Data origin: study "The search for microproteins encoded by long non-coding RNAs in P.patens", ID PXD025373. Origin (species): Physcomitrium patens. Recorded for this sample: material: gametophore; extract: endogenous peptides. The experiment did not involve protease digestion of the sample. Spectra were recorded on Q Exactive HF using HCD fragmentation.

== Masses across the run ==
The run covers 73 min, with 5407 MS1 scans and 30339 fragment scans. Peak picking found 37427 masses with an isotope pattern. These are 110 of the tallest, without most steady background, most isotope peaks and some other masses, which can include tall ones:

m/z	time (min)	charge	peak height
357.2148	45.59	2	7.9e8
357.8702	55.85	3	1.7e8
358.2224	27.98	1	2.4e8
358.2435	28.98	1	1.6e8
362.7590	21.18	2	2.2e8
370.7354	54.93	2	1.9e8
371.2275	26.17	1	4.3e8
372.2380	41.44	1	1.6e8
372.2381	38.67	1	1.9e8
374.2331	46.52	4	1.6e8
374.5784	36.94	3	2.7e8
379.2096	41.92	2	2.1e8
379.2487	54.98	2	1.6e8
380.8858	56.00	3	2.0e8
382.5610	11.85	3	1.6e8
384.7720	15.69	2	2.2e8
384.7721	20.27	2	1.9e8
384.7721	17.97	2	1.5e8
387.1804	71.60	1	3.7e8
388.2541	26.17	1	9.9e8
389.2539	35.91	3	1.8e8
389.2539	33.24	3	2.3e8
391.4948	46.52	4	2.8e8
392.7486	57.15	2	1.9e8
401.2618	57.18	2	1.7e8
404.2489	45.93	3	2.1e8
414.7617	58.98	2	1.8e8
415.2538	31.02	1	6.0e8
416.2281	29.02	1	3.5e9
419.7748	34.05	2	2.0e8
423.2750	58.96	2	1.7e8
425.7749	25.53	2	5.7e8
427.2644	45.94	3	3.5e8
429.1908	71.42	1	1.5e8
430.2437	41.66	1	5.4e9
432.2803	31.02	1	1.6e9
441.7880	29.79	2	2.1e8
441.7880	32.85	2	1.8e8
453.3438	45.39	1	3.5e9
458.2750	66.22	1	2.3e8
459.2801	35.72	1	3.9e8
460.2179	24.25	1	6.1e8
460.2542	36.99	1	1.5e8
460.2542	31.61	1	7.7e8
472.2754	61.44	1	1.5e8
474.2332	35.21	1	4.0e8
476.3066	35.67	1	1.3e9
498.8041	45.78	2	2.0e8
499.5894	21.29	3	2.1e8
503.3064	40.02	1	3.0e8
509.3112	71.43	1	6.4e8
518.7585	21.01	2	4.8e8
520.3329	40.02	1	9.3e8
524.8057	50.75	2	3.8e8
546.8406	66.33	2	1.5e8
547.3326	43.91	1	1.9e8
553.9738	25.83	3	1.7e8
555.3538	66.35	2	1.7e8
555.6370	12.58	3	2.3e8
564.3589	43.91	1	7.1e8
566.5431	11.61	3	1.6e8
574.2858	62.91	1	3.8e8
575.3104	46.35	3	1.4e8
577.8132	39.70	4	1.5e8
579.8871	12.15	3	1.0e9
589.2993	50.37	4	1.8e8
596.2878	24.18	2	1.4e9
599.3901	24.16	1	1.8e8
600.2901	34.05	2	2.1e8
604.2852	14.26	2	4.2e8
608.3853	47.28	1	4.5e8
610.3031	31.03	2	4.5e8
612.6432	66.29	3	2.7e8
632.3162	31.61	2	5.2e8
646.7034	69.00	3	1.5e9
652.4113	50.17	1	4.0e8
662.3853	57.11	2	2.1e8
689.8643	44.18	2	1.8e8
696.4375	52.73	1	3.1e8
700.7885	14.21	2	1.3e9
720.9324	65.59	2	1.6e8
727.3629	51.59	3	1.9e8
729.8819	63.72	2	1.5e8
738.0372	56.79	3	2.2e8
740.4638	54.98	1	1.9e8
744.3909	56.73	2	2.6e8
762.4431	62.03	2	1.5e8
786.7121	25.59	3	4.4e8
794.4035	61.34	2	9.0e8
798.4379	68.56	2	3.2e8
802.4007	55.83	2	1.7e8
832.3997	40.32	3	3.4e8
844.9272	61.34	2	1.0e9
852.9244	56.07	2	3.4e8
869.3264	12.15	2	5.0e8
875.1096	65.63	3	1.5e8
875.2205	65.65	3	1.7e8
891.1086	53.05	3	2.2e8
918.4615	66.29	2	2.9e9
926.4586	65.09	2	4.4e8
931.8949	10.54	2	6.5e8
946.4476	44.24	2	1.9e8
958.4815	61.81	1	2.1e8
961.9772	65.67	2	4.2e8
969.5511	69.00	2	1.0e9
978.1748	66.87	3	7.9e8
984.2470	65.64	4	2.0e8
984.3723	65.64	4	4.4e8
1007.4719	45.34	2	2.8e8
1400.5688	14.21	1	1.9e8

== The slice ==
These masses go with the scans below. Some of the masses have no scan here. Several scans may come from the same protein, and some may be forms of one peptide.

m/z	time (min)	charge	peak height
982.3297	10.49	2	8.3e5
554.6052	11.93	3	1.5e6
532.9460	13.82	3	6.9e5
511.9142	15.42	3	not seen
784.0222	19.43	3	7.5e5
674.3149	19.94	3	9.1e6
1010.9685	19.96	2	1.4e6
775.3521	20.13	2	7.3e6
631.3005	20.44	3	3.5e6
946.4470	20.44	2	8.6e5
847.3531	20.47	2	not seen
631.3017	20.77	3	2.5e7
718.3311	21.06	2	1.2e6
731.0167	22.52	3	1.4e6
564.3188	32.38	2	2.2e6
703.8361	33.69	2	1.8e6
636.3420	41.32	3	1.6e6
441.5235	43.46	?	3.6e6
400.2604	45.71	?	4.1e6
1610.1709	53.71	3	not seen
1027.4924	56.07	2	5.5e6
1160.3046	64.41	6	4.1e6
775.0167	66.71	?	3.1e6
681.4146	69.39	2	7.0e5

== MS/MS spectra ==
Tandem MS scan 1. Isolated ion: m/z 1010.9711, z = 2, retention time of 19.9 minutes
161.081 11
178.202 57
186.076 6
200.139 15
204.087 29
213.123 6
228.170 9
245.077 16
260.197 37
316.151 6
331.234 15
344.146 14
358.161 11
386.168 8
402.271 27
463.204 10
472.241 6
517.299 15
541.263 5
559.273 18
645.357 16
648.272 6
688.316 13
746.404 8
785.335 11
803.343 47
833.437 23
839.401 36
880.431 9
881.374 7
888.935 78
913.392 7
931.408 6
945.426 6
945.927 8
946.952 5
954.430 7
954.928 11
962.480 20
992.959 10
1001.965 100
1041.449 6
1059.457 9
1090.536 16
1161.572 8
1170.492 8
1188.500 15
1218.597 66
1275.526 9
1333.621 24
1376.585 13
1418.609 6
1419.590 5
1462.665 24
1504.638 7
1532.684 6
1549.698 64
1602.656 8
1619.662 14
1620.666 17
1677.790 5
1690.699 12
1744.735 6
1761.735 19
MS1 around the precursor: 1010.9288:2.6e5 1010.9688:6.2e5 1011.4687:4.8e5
Best match: EDVKSEDGAQESTGADAAKI
Confidence: near certain, 99%
Protein: CS domain-containing protein (LOC112290624, A0A2K1JKL0)
Interpreted peaks:
200.139	int(AK)
228.170	int(VK)
245.077	b2
260.197	y2
316.151	a3
331.234	y3
344.146	b3
386.168	int(GAQE)
402.271	y4
472.241	b4
517.299	y5
541.263	b5-H2O
559.273	b5
645.357	y7
688.316	b6
746.404	y8
785.335	b7-H2O
803.343	b7
833.437	y9
839.401	y17^2
881.374	b18^2
888.935	y18^2
913.392	b9-H2O
931.408	b9
945.426	b19^2
945.927	b19^2+i
962.480	y10
1001.965	precursor-H2O^2
1041.449	b10-H2O
1059.457	b10
1090.536	y11
1161.572	y12
1170.492	b11-H2O
1188.500	b11
1218.597	y13
1275.526	b12
1333.621	y14
1376.585	b13
1462.665	y15
1504.638	b15
1532.684	y16-NH3
1549.698	y16
1619.662	b16
1620.666	b16+i
1677.790	y17
1690.699	b17
1761.735	b18

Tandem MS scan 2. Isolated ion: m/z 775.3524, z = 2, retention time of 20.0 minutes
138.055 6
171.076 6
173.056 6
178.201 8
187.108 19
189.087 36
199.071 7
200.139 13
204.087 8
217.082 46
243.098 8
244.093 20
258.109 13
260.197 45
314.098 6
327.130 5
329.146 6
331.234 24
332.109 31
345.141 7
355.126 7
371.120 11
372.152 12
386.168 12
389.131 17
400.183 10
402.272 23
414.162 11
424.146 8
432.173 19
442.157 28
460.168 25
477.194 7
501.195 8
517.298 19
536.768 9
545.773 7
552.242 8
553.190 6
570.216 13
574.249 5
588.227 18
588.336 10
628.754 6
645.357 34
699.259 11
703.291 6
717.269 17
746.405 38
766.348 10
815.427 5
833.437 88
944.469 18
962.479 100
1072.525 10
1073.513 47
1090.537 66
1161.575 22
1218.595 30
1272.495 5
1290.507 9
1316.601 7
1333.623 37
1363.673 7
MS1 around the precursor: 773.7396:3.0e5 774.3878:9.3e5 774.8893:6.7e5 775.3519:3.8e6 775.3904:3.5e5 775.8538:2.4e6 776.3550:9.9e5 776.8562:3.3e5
Against scan 1, the neutral mass is about 471.24 Da lighter. Shared peaks include that scan's y7, y8, y9, y10, y11, y12, y13 and y14. Moved by the same mass: that scan's b6 to 217.082 (b2 here), b7 to 332.109 (b3 here), b9 to 460.168 (b5 here), b10 to 588.227 (b6 here), b11 to 717.269 (b7 here).
Best match: SEDGAQESTGADAAKI
Confidence: near certain, 99%
Protein: CS domain-containing protein (LOC112290624, A0A2K1JKL0)
Interpreted peaks:
173.056	int(DG)
189.087	a2
199.071	b2-H2O
200.139	int(AK)
217.082	b2
244.093	int(DGA)
258.109	int(QE)
260.197	y2
314.098	b3-H2O
327.130	int(QES-H2O)
329.146	int(AQE)
331.234	y3
332.109	b3
345.141	int(QES)
371.120	b4-H2O
372.152	int(DGAQ)
386.168	int(GAQE)
389.131	b4
402.272	y4
432.173	a5
442.157	b5-H2O
460.168	b5
517.298	y5
536.768	y11-H2O^2
545.773	y11^2
570.216	b6-H2O
588.227	b6
588.336	y6
645.357	y7
699.259	b7-H2O
717.269	b7
746.405	y8
766.348	precursor-H2O^2
815.427	y9-H2O
833.437	y9
944.469	y10-H2O
962.479	y10
1072.525	y11-H2O
1073.513	y11-NH3
1090.537	y11
1161.575	y12
1218.595	y13
1272.495	b14-H2O
1290.507	b14
1316.601	y14-NH3
1333.623	y14

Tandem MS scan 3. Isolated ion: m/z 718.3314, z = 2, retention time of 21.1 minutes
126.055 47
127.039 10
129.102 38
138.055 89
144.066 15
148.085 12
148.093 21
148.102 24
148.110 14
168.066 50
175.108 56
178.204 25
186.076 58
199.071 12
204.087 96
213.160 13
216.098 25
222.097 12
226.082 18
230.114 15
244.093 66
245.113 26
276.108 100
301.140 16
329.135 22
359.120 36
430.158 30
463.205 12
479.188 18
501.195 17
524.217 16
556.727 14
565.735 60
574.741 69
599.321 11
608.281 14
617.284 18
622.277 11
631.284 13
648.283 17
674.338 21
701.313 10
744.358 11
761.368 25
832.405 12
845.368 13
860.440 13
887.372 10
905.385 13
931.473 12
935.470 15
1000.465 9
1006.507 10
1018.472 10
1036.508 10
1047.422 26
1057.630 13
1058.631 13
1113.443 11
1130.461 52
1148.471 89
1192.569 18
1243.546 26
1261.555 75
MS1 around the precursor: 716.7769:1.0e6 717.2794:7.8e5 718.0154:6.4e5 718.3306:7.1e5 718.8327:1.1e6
Best match: NEDAASKESDTLVG
Confidence: near certain, 99%
Protein: LHC-related protein (LOC112291867, A9SHE3)
Interpreted peaks:
175.108	y2
213.160	int(LV)
216.098	a2
226.082	b2-H2O
230.114	int(AAS)
244.093	b2
359.120	b3
430.158	b4
501.195	b5
524.217	b10^2
565.735	b11-H2O^2
574.741	b11^2
622.277	b12-H2O^2
631.284	b12^2
845.368	b8
935.470	y9
1006.507	y10
1047.422	b10
1130.461	b11-H2O
1148.471	b11
1192.569	y12
1243.546	b12-H2O
1261.555	b12

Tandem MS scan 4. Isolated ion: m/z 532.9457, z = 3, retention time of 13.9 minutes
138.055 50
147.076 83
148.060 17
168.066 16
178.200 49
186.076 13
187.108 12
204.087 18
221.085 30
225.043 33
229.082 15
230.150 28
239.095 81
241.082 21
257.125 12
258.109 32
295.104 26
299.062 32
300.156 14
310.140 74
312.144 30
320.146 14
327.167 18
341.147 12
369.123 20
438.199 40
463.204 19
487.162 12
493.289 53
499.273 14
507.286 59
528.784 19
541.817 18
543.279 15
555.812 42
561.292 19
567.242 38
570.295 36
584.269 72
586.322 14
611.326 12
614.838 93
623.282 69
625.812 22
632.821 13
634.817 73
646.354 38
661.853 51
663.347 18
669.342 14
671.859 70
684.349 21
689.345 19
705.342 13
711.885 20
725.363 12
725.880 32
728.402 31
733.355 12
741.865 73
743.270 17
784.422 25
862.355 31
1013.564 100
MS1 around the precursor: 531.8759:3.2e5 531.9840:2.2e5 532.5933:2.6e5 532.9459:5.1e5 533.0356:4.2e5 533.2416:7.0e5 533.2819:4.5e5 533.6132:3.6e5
Best match: TKIQDKEGIPPDQQ
Confidence: very likely, 90%
Protein: Ubiquitin-like domain-containing protein (LOC112289185, A9S3Y6)
Interpreted peaks:
147.076	y1
230.150	b2
257.125	y2-H2O
258.109	y2-NH3
300.156	int(EGI)
310.140	int(PPD)
341.147	int(PDQ)
438.199	int(PPDQ)
507.286	b9^2
555.812	b10^2
567.242	y5-NH3
584.269	y5
586.322	b5
661.853	b12^2
684.349	y12^2
725.880	b13^2
1013.564	b9

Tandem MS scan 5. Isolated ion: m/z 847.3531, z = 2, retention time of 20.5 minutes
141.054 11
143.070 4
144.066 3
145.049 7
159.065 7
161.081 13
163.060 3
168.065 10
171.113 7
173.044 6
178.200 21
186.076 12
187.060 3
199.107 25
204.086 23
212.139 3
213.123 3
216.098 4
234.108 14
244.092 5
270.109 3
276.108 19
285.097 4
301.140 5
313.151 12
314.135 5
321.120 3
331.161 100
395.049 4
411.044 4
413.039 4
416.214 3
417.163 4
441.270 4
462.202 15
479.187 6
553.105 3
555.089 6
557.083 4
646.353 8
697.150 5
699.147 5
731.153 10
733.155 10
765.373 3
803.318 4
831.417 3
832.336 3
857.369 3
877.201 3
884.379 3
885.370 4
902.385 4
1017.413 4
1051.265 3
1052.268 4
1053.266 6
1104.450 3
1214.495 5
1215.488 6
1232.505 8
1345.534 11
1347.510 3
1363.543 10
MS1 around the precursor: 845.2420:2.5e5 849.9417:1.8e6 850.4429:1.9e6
Best match: ASEETGGNGVDSQMPTN
Confidence: near certain, 99%
Protein: LHC-related protein (LOC112291867, A9SHE3)
Interpreted peaks:
171.113	int(PT-CO)
199.107	int(PT)
216.098	y2-H2O
234.108	y2
270.109	b3-H2O
313.151	y3-H2O
314.135	y3-NH3
331.161	y3
417.163	b4
462.202	y4
803.318	b9
884.379	b10-H2O
902.385	b10
1017.413	b11
1104.450	b12
1214.495	b13-H2O
1215.488	b13-NH3
1232.505	b13
1345.534	b14-H2O
1363.543	b14

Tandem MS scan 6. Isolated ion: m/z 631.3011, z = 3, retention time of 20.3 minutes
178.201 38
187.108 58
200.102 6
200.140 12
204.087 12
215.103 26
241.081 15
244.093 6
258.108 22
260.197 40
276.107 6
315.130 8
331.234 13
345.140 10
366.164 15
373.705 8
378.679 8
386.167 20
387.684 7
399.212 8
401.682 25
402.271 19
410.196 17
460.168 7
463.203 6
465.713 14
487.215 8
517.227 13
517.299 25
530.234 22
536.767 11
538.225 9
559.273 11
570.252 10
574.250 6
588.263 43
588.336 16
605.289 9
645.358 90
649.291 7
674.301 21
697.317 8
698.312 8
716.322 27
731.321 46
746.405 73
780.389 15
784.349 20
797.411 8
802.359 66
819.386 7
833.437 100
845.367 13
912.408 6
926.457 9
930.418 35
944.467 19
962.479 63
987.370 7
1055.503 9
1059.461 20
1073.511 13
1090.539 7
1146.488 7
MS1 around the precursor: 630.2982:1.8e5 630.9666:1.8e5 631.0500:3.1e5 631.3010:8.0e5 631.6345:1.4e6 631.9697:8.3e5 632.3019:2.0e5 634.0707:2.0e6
Against scan 1, the neutral mass is about 129.05 Da lighter. The peaks in common include scan 1's y3, y4, y5, y7, y8, y9, y10 and y11. Shifted by that mass: that scan's b3 to 215.103 (b2 here), b6 to 559.273 (b5 here), b7 to 674.301 (b6 here), b9 to 802.359 (b8 here), b10 to 930.418 (b9 here).
Best match: DVKSEDGAQESTGADAAKI
Confidence: near certain, 99%
Protein: CS domain-containing protein (LOC112290624, A0A2K1JKL0)
Interpreted peaks:
187.108	a2
200.102	int(AQ)
200.140	int(AK)
215.103	b2
244.093	int(DGA)
258.108	int(QE)
260.197	y2
315.130	int(GADA)
331.234	y3
345.140	int(QES)
366.164	b7^2
373.705	y8^2
386.167	int(GAQE)
401.682	b8^2
402.271	y4
465.713	b9^2
517.299	y5
530.234	b10^2
536.767	y11-H2O^2
559.273	b5
588.336	y6
645.358	y7
674.301	b6
731.321	b7
746.405	y8
784.349	b8-H2O
802.359	b8
833.437	y9
912.408	b9-H2O
930.418	b9
944.467	y10-H2O
962.479	y10
1059.461	b10
1073.511	y11-NH3
1090.539	y11
1146.488	b11

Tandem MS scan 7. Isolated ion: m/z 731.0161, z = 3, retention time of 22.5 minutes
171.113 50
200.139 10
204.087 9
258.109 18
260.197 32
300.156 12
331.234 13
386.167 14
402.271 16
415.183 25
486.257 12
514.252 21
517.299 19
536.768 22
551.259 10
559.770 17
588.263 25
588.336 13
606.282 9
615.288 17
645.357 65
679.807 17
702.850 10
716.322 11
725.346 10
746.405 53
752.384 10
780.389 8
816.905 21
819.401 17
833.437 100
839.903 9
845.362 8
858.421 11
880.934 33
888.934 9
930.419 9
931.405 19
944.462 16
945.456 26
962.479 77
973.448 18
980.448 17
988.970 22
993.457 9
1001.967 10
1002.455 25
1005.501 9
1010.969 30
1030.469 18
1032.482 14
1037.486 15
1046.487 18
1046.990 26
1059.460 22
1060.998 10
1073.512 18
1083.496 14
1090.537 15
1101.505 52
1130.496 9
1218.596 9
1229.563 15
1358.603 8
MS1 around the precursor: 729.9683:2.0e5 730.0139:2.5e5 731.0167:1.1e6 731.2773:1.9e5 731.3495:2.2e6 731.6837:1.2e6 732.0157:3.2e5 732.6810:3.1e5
Relative to scan 1, this peptide measures about 170.10 Da heavier. Shared peaks include that scan's y5, y7, y8, y9, y10, y11, y13 and y18^2. Shifted by that mass: that scan's b2 to 415.183 (b4 here), b3 to 514.252 (b5 here), b6 to 858.421 (b8 here), b7 to 973.448 (b9 here), b9 to 1101.505 (b11 here).
Best match: VAEDVKSEDGAQESTGADAAKI
Confidence: near certain, 99%
Protein: CS domain-containing protein (LOC112290624, A0A2K1JKL0)
Interpreted peaks:
171.113	b2
200.139	int(AK)
258.109	int(QE)
260.197	y2
300.156	b3
331.234	y3
386.167	int(GAQE)
402.271	y4
415.183	b4
486.257	a5
514.252	b5
517.299	y5
536.768	y11-H2O^2
551.259	b11^2
588.336	y6
606.282	b12-H2O^2
615.288	b12^2
645.357	y7
679.807	b13^2
725.346	precursor-NH3^3
746.405	y8
833.437	y9
858.421	b8
888.934	y18^2
944.462	y10-H2O
945.456	y10-NH3
962.479	y10
973.448	b9
1001.967	y20-H2O^2
1002.455	y20-NH3^2
1010.969	y20^2
1030.469	b10
1037.486	y21-H2O^2
1046.487	y21^2
1046.990	y21^2+i
1073.512	y11-NH3
1083.496	b11-H2O
1090.537	y11
1101.505	b11
1218.596	y13
1229.563	b12
1358.603	b13

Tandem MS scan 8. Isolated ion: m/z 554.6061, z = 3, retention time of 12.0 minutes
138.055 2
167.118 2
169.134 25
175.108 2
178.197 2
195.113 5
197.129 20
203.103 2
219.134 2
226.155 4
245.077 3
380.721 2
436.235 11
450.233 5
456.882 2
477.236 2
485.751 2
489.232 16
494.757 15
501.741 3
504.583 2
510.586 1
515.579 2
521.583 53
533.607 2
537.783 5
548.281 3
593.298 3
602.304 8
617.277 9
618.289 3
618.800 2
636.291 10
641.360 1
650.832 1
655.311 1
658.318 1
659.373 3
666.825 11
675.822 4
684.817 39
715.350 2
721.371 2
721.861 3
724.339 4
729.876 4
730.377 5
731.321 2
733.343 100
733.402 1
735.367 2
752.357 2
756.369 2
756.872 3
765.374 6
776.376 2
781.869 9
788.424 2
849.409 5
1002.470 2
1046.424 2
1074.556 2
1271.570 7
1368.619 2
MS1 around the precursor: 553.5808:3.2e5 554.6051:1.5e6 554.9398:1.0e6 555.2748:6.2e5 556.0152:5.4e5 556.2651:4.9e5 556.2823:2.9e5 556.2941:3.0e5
Best match: VPPPPKGEENPKEED
Confidence: near certain, 99%
Protein: Tripeptidyl-peptidase 2 (LOC112278876, A0A2K1L404)
Interpreted peaks:
167.118	int(PP-CO)
169.134	a2
195.113	int(PP)
197.129	b2
226.155	int(PK)
245.077	y2-H2O
456.882	y12^3
489.232	y13^3
521.583	y14^3
617.277	y5
636.291	y11^2
684.817	y12^2
724.339	y13-H2O^2
731.321	y6
733.343	y13^2
756.369	b14-NH3^2
756.872	b14-NH3^2+i
781.869	y14^2
1046.424	y9
1271.570	y11
1368.619	y12

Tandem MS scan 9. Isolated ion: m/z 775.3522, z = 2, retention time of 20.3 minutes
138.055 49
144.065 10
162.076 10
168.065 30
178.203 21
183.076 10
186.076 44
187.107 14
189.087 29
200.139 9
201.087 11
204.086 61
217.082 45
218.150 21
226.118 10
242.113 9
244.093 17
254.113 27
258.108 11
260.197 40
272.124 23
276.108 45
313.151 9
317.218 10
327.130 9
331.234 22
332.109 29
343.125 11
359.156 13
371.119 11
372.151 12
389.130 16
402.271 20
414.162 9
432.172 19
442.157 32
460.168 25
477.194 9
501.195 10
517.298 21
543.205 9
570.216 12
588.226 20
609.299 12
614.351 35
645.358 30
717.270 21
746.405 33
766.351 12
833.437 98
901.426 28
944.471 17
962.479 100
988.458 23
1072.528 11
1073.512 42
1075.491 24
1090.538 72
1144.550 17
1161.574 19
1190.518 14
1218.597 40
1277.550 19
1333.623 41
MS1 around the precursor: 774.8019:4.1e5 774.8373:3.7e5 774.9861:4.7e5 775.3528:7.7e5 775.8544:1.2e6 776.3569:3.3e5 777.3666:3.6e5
The same precursor as scan 2 and at about the same time. Recurring here: scan 2's y7, y8, y9, y10, y11, y12, y13 and y14.
Best match: SEDGAQESTGADAAKI
Confidence: near certain, 99%
Protein: CS domain-containing protein (LOC112290624, A0A2K1JKL0)
Interpreted peaks:
189.087	a2
200.139	int(AK)
217.082	b2
244.093	int(DGA)
258.108	int(QE)
260.197	y2
331.234	y3
332.109	b3
371.119	b4-H2O
372.151	int(DGAQ)
389.130	b4
402.271	y4
432.172	a5
442.157	b5-H2O
460.168	b5
517.298	y5
570.216	b6-H2O
588.226	b6
645.358	y7
717.270	b7
746.405	y8
766.351	precursor-H2O^2
833.437	y9
944.471	y10-H2O
962.479	y10
1072.528	y11-H2O
1073.512	y11-NH3
1090.538	y11
1144.550	y12-NH3
1161.574	y12
1218.597	y13
1333.623	y14

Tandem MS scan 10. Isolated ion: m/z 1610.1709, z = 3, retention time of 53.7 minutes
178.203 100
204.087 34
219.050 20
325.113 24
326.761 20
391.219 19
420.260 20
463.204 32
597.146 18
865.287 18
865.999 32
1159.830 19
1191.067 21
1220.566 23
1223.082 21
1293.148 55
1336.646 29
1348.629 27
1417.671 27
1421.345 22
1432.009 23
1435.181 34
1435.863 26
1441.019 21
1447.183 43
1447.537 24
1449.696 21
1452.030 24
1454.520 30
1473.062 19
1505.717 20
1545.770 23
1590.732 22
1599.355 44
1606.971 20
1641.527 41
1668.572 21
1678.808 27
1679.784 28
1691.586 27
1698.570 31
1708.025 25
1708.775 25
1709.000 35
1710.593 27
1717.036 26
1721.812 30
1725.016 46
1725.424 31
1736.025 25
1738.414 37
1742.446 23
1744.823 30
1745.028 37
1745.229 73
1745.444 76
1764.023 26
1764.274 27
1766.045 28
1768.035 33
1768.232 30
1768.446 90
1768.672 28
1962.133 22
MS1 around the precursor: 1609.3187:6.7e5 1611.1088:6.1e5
Best match: none found

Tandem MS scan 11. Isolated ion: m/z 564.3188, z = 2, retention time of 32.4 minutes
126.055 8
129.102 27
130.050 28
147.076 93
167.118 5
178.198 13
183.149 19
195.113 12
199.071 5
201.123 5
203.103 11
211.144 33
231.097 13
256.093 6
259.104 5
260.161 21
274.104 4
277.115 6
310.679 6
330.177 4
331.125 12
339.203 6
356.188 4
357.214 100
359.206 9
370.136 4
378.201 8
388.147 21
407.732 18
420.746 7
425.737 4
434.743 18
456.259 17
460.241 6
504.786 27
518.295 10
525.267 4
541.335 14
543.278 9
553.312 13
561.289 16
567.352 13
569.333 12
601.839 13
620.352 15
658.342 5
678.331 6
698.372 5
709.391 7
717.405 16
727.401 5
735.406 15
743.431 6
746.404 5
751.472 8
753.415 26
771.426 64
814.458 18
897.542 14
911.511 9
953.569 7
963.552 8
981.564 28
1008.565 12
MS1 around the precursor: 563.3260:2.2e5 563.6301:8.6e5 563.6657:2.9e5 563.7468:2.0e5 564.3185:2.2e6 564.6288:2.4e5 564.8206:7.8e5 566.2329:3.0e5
Best match: TEKTTPLPLQ
Confidence: near certain, 98%
Protein: LHC-related protein (LOC112291867, A9SHE3)
Interpreted peaks:
130.050	y1-NH3
147.076	y1
183.149	int(PL-CO)
203.103	a2
211.144	int(PL)
231.097	b2
260.161	y2
339.203	y3-H2O
357.214	y3
425.737	b8-H2O^2
434.743	b8^2
460.241	b4
504.786	y9-H2O^2
543.278	b5-H2O
561.289	b5
567.352	y5
658.342	b6
743.431	a7
753.415	b7-H2O
771.426	b7
897.542	y8
953.569	a9
963.552	b9-H2O
981.564	b9
1008.565	y9-H2O

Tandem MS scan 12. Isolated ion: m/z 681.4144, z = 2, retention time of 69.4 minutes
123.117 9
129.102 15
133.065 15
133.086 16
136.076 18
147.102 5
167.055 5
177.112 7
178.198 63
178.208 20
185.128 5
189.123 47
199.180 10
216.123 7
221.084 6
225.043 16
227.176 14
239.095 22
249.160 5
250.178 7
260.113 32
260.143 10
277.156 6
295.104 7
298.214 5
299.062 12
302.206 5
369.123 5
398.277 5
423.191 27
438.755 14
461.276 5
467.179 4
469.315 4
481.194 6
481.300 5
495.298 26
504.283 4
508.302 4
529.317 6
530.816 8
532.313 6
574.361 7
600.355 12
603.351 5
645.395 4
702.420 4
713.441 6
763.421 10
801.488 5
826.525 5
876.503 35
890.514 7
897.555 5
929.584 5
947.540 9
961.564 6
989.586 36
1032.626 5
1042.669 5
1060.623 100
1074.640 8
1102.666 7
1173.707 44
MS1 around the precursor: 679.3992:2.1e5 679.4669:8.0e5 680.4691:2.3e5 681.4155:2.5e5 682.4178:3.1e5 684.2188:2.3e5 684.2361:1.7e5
Best match: MKVVAAYLLALLG
Confidence: near certain, 99%
Protein: Uncharacterized protein (LOC112291676, A9U0Z9)
Interpreted peaks:
136.076	Y immonium
185.128	int(LA)
189.123	y2
199.180	int(LL-CO)
227.176	int(LL)
249.160	int(YL-CO)
260.143	b2
277.156	int(YL)
298.214	int(LLA)
302.206	y3
398.277	int(KVVA)
438.755	b8^2
461.276	int(AYLL)
495.298	b9^2
529.317	b5
530.816	b10^2
600.355	b6
763.421	b7
876.503	b8
989.586	b9
1032.626	a10
1060.623	b10
1173.707	b11

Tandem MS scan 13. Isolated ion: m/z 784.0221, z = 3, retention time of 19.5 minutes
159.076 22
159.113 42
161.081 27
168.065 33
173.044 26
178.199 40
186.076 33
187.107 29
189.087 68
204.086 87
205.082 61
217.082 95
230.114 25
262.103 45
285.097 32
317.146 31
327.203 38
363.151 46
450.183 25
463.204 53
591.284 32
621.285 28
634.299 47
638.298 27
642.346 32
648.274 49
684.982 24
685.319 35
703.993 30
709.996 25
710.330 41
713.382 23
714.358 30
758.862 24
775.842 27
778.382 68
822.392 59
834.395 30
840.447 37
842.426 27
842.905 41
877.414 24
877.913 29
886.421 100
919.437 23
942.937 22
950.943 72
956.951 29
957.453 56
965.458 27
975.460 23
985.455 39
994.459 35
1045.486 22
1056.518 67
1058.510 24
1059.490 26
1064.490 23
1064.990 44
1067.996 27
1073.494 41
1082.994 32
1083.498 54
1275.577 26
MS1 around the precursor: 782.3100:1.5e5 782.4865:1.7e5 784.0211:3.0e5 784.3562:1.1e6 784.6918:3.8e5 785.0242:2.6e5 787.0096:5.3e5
Best match: SEPTKVAEDVKSEDGAQESTGAD
Confidence: near certain, 99%
Protein: CS domain-containing protein (LOC112290624, A0A2K1JKL0)
Interpreted peaks:
159.076	int(TG)
189.087	a2
205.082	y2
217.082	b2
230.114	int(TGA)
262.103	y3
317.146	int(STGA)
327.203	int(PTK)
363.151	y4
450.183	y5
642.346	b6
713.382	b7
822.392	b16^2
842.426	b8
877.414	b17-H2O^2
877.913	b17-NH3^2
886.421	b17^2
950.943	b18^2
957.453	b9
985.455	b19-H2O^2
994.459	b19^2
1056.518	b10
1064.490	b21-H2O^2
1064.990	b21-NH3^2
1073.494	b21^2
Another precursor seems to contribute: SVTDVEEKSTPQSENVETESR (3+), giving b2 187.107, y5 621.285, y7 834.395, b9 975.460, y11 1275.577

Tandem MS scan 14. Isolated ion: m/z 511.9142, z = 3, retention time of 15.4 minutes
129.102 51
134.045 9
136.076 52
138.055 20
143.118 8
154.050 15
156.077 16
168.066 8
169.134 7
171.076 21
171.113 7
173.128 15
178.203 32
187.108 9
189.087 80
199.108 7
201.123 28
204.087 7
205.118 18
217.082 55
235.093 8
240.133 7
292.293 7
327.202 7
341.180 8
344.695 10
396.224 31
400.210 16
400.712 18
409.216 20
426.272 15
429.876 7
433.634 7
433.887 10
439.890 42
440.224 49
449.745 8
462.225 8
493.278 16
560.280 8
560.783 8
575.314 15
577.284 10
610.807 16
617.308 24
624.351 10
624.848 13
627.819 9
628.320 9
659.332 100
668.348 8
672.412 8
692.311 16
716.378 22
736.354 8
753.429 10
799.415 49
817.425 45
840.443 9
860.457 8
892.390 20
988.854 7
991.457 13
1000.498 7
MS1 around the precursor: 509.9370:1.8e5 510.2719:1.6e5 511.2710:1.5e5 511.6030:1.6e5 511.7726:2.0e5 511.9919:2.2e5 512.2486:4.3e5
Best match: SEPTKVAEDVKSED
Confidence: near certain, 99%
Protein: CS domain-containing protein (LOC112290624, A0A2K1JKL0)
Interpreted peaks:
134.045	y1
189.087	a2
217.082	b2
327.202	int(PTK)
426.272	int(PTKV)
439.890	y12^3
440.224	y12^3+i
560.280	y10^2
560.783	y10^2+i
577.284	y5
610.807	y11^2
627.819	b12-NH3^2
628.320	b12-NH3^2+i
659.332	y12^2
692.311	y6
892.390	y8
991.457	y9

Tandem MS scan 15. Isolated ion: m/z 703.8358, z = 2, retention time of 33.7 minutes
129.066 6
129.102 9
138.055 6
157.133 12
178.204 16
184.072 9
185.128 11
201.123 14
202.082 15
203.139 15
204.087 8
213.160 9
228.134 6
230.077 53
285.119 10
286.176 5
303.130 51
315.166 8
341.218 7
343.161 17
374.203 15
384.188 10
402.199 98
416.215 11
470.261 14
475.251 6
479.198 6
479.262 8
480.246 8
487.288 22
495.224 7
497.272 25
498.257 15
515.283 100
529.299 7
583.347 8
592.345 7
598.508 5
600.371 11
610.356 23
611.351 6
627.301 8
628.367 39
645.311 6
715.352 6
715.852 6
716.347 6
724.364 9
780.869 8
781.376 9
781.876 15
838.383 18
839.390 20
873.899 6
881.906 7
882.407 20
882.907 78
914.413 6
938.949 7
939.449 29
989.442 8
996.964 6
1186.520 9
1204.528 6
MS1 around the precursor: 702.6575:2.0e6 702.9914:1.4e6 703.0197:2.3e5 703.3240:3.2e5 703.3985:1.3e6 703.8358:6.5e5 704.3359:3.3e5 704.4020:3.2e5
Best match: AITETEASEGAGSLA
Confidence: very likely, 90%
Protein: LHC-related protein (LOC112291867, A9SHE3)
Interpreted peaks:
157.133	a2
185.128	b2
203.139	y2
286.176	b3
475.251	y6
498.257	b5-H2O
627.301	b6-H2O
645.311	b6
716.347	b7
914.413	b9-H2O
989.442	b10
1186.520	b13-H2O
1204.528	b13

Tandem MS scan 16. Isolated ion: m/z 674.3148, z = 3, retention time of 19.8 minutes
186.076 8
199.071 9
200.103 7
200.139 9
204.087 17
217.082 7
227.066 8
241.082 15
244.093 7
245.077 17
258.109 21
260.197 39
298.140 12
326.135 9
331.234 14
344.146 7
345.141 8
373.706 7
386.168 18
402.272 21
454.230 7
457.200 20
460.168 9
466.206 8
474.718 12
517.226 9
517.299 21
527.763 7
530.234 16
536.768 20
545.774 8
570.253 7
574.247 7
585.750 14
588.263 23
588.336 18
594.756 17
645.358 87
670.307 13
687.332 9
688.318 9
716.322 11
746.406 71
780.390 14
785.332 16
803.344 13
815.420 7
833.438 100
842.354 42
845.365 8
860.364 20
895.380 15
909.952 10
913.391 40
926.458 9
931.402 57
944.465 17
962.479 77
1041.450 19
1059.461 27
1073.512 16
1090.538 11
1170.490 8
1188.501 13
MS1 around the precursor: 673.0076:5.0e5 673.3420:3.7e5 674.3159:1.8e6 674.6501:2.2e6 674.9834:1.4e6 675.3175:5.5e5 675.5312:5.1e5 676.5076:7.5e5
Same neutral mass as scan 1, in a different charge state and at about the same time. Recurring here: that scan's y3, y4, y5, y7, y8, y9, y10 and y11.
Best match: EDVKSEDGAQESTGADAAKI
Confidence: near certain, 99%
Protein: CS domain-containing protein (LOC112290624, A0A2K1JKL0)
Interpreted peaks:
200.103	int(AQ)
200.139	int(AK)
217.082	a2
227.066	b2-H2O
244.093	int(DGA)
245.077	b2
258.109	int(QE)
260.197	y2
326.135	b3-H2O
331.234	y3
344.146	b3
345.141	int(QES)
373.706	y8^2
386.168	int(GAQE)
402.272	y4
454.230	b4-H2O
457.200	b9-H2O^2
466.206	b9^2
517.299	y5
530.234	b10^2
536.768	y11-H2O^2
545.774	y11^2
585.750	b11-H2O^2
588.336	y6
594.756	b11^2
645.358	y7
670.307	b6-H2O
688.318	b6
746.406	y8
785.332	b7-H2O
803.344	b7
815.420	y9-H2O
833.438	y9
842.354	b8-H2O
860.364	b8
913.391	b9-H2O
931.402	b9
944.465	y10-H2O
962.479	y10
1041.450	b10-H2O
1059.461	b10
1073.512	y11-NH3
1090.538	y11
1170.490	b11-H2O
1188.501	b11

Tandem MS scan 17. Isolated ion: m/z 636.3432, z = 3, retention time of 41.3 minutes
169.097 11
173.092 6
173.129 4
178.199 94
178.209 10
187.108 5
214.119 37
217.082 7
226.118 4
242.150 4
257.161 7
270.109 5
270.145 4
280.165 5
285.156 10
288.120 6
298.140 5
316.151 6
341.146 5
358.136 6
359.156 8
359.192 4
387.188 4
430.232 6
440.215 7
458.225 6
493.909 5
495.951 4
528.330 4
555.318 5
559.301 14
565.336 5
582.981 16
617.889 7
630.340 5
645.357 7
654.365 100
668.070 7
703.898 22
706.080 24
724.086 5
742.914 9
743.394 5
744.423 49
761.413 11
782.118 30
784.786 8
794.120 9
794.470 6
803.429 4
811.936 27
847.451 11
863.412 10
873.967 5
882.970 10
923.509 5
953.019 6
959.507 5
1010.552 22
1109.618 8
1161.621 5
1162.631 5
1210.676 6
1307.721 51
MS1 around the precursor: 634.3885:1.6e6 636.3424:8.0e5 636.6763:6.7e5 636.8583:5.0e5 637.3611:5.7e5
Best match: AAAATDVPTVSETKASFIK
Confidence: near certain, 99%
Protein: Uncharacterized protein (PHYPA_026167, A0A2K1IRZ5)
Interpreted peaks:
169.097	int(VS-H2O)
173.092	int(AT)
187.108	int(VS)
214.119	b3
217.082	int(TD)
257.161	a4
270.109	int(ATD-H2O)
285.156	b4
288.120	int(ATD)
298.140	int(TDV-H2O)
316.151	int(TDV)
359.156	int(AATD)
359.192	int(ETK)
387.188	int(ATDV)
430.232	int(ETKA)
555.318	y10^2
565.336	y5
630.340	precursor-H2O^3
645.357	y12-H2O^2
654.365	y12^2
703.898	y13^2
761.413	y14^2
794.470	y7
803.429	y15-NH3^2
811.936	y15^2
847.451	y16^2
873.967	y17-H2O^2
882.970	y17^2
923.509	y8
1010.552	y9
1109.618	y10
1210.676	y11
1307.721	y12

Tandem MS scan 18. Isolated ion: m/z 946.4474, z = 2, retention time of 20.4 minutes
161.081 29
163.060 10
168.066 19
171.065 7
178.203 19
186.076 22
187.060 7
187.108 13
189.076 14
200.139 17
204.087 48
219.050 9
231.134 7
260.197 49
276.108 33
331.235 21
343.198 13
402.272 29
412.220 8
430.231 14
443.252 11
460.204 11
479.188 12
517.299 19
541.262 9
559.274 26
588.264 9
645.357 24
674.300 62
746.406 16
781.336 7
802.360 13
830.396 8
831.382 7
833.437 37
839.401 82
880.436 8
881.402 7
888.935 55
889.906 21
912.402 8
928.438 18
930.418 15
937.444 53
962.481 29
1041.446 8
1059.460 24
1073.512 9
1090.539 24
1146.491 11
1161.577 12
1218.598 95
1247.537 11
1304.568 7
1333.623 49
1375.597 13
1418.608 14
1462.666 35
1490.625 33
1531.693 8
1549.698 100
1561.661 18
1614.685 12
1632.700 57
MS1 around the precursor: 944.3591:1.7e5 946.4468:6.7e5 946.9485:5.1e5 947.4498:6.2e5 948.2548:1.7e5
The same neutral mass as scan 6, in a different charge state and at about the same time. Shared peaks include that scan's y3, y4, y5, y7, y8, y9, y10 and y11.
Best match: DVKSEDGAQESTGADAAKI
Confidence: near certain, 99%
Protein: CS domain-containing protein (LOC112290624, A0A2K1JKL0)
Interpreted peaks:
187.108	a2
200.139	int(AK)
260.197	y2
331.235	y3
343.198	b3
402.272	y4
412.220	b4-H2O
430.231	b4
460.204	int(KSED)
517.299	y5
541.262	b5-H2O
559.274	b5
645.357	y7
674.300	b6
746.406	y8
781.336	b16^2
802.360	b8
830.396	y17-H2O^2
833.437	y9
839.401	y17^2
888.935	y18^2
912.402	b9-H2O
930.418	b9
937.444	precursor-H2O^2
962.481	y10
1041.446	b10-H2O
1059.460	b10
1073.512	y11-NH3
1090.539	y11
1146.491	b11
1161.577	y12
1218.598	y13
1247.537	b12
1304.568	b13
1333.623	y14
1375.597	b14
1462.666	y15
1490.625	b15
1531.693	y16-H2O
1549.698	y16
1561.661	b16
1614.685	b17-H2O
1632.700	b17

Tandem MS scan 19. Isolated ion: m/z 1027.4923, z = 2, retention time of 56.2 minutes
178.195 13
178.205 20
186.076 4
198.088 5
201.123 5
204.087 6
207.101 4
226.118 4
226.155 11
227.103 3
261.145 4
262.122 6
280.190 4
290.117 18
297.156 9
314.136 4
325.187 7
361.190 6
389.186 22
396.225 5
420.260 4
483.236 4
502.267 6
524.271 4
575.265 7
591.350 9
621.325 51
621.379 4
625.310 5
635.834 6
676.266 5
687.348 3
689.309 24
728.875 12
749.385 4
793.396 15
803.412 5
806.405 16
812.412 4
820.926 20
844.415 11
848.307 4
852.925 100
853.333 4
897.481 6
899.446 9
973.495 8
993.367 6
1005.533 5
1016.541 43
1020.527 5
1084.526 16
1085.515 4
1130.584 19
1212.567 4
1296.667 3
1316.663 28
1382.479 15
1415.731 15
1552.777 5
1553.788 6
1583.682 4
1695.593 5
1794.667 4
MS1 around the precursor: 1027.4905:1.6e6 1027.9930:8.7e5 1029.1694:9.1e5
Best match: no reliable match

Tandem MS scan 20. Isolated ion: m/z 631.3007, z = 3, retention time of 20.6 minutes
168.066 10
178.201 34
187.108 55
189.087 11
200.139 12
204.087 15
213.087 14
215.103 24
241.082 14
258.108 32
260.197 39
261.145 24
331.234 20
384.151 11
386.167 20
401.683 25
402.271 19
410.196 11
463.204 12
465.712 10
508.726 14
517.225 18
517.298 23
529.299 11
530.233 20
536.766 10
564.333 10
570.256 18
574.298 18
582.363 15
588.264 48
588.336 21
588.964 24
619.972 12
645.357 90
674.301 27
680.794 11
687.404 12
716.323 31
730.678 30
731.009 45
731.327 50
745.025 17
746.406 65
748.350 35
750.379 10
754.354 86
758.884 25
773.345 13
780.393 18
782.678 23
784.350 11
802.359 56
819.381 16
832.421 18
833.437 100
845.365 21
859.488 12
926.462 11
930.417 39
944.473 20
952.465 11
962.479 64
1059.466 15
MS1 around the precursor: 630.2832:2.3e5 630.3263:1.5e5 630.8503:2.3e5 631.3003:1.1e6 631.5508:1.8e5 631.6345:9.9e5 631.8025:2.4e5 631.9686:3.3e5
Same neutral mass as scan 18, in a different charge state and at about the same time. Shared peaks include that scan's y2, y3, y4, y5, y7, y8, y9 and y10.
Best match: DVKSEDGAQESTGADAAKI
Confidence: near certain, 99%
Protein: CS domain-containing protein (LOC112290624, A0A2K1JKL0)
Interpreted peaks:
187.108	a2
189.087	int(ST)
200.139	int(AK)
215.103	b2
258.108	int(QE)
260.197	y2
331.234	y3
386.167	int(GAQE)
401.683	b8^2
402.271	y4
465.712	b9^2
517.298	y5
530.233	b10^2
536.766	y11-H2O^2
588.336	y6
645.357	y7
674.301	b6
731.327	b7
746.406	y8
784.350	b8-H2O
802.359	b8
833.437	y9
930.417	b9
944.473	y10-H2O
962.479	y10
1059.466	b10

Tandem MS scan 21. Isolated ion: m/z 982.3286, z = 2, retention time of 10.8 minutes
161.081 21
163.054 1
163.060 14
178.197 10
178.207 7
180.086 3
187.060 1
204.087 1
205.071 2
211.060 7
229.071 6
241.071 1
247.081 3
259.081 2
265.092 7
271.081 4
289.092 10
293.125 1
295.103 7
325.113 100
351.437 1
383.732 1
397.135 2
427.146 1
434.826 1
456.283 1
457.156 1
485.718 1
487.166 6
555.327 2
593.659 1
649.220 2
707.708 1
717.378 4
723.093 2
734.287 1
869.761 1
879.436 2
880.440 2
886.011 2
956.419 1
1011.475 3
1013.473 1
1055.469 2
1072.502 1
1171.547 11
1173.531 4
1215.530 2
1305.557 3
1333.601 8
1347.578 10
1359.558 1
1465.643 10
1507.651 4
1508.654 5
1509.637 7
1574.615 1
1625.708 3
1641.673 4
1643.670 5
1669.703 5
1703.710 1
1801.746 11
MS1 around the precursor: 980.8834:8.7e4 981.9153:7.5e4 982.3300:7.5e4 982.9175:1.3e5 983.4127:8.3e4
Best match: unassigned

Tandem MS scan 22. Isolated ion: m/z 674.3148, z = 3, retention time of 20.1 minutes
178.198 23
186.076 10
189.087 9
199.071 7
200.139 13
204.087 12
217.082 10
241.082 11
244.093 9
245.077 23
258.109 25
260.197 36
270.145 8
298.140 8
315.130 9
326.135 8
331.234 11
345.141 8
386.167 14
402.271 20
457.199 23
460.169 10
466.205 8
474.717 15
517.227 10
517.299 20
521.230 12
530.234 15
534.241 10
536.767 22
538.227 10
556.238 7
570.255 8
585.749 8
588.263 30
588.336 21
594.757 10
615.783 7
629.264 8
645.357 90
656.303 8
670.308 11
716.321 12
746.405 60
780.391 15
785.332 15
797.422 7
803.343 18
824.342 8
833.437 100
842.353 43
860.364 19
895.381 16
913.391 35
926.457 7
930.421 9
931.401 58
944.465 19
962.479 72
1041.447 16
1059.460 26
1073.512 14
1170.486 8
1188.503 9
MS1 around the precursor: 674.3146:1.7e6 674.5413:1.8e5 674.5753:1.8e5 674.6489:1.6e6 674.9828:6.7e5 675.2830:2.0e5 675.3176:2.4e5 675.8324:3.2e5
The same precursor as scan 16 and at about the same time. Recurring here: scan 16's y3, y4, y5, y6, y7, y8, y9 and y10.
Best match: EDVKSEDGAQESTGADAAKI
Confidence: near certain, 99%
Protein: CS domain-containing protein (LOC112290624, A0A2K1JKL0)
Interpreted peaks:
189.087	int(ST)
200.139	int(AK)
217.082	a2
244.093	int(DGA)
245.077	b2
258.109	int(QE)
260.197	y2
315.130	int(GADA)
326.135	b3-H2O
331.234	y3
345.141	int(QES)
386.167	int(GAQE)
402.271	y4
457.199	b9-H2O^2
466.205	b9^2
517.299	y5
521.230	b10-H2O^2
530.234	b10^2
536.767	y11-H2O^2
585.749	b11-H2O^2
588.336	y6
594.757	b11^2
629.264	b12-H2O^2
645.357	y7
670.308	b6-H2O
746.405	y8
785.332	b7-H2O
803.343	b7
833.437	y9
842.353	b8-H2O
860.364	b8
913.391	b9-H2O
931.401	b9
944.465	y10-H2O
962.479	y10
1041.447	b10-H2O
1059.460	b10
1073.512	y11-NH3
1170.486	b11-H2O
1188.503	b11

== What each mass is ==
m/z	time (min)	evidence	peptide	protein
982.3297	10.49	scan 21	not assigned	-
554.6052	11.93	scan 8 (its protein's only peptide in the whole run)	VPPPPKGEENPKEED	Tripeptidyl-peptidase 2 (A0A2K1L404) (rests on one peptide)
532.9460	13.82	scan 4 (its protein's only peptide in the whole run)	TKIQDKEGIPPDQQ	Ubiquitin-like domain-containing protein (A9S3Y6) (rests on one peptide)
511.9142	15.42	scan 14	SEPTKVAEDVKSED	CS domain-containing protein (A0A2K1JKL0)
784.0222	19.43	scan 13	SEPTKVAEDVKSEDGAQESTGAD	CS domain-containing protein (A0A2K1JKL0)
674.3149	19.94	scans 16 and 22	EDVKSEDGAQESTGADAAKI	CS domain-containing protein (A0A2K1JKL0)
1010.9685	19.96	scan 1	EDVKSEDGAQESTGADAAKI	CS domain-containing protein (A0A2K1JKL0)
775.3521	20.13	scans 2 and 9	SEDGAQESTGADAAKI	CS domain-containing protein (A0A2K1JKL0)
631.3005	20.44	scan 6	DVKSEDGAQESTGADAAKI	CS domain-containing protein (A0A2K1JKL0)
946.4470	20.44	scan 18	DVKSEDGAQESTGADAAKI	CS domain-containing protein (A0A2K1JKL0)
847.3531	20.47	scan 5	ASEETGGNGVDSQMPTN	LHC-related protein (A9SHE3)
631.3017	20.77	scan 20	DVKSEDGAQESTGADAAKI	CS domain-containing protein (A0A2K1JKL0)
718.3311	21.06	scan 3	NEDAASKESDTLVG	LHC-related protein (A9SHE3)
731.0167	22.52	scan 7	VAEDVKSEDGAQESTGADAAKI	CS domain-containing protein (A0A2K1JKL0)
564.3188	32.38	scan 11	TEKTTPLPLQ	LHC-related protein (A9SHE3)
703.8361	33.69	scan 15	AITETEASEGAGSLA	LHC-related protein (A9SHE3)
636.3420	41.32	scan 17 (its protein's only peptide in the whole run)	AAAATDVPTVSETKASFIK	Uncharacterized protein (A0A2K1IRZ5) (rests on one peptide)
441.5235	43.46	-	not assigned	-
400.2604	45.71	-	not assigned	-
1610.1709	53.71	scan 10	not assigned	-
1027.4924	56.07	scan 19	not assigned	-
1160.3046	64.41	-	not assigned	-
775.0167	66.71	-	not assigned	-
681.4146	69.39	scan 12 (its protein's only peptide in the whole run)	MKVVAAYLLALLG	Uncharacterized protein (A9U0Z9) (rests on one peptide)

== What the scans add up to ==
- Scans 1, 2, 6, 7, 9, 13, 14, 16, 18, 20 and 22: 6 peptides of CS domain-containing protein (LOC112290624, A0A2K1JKL0). These scans cover residues 179-205 of its 205 residues.
- Scans 3, 5, 11 and 15: 4 peptides of LHC-related protein (LOC112291867, A9SHE3). These scans cover residues 64-119 of its 385 residues.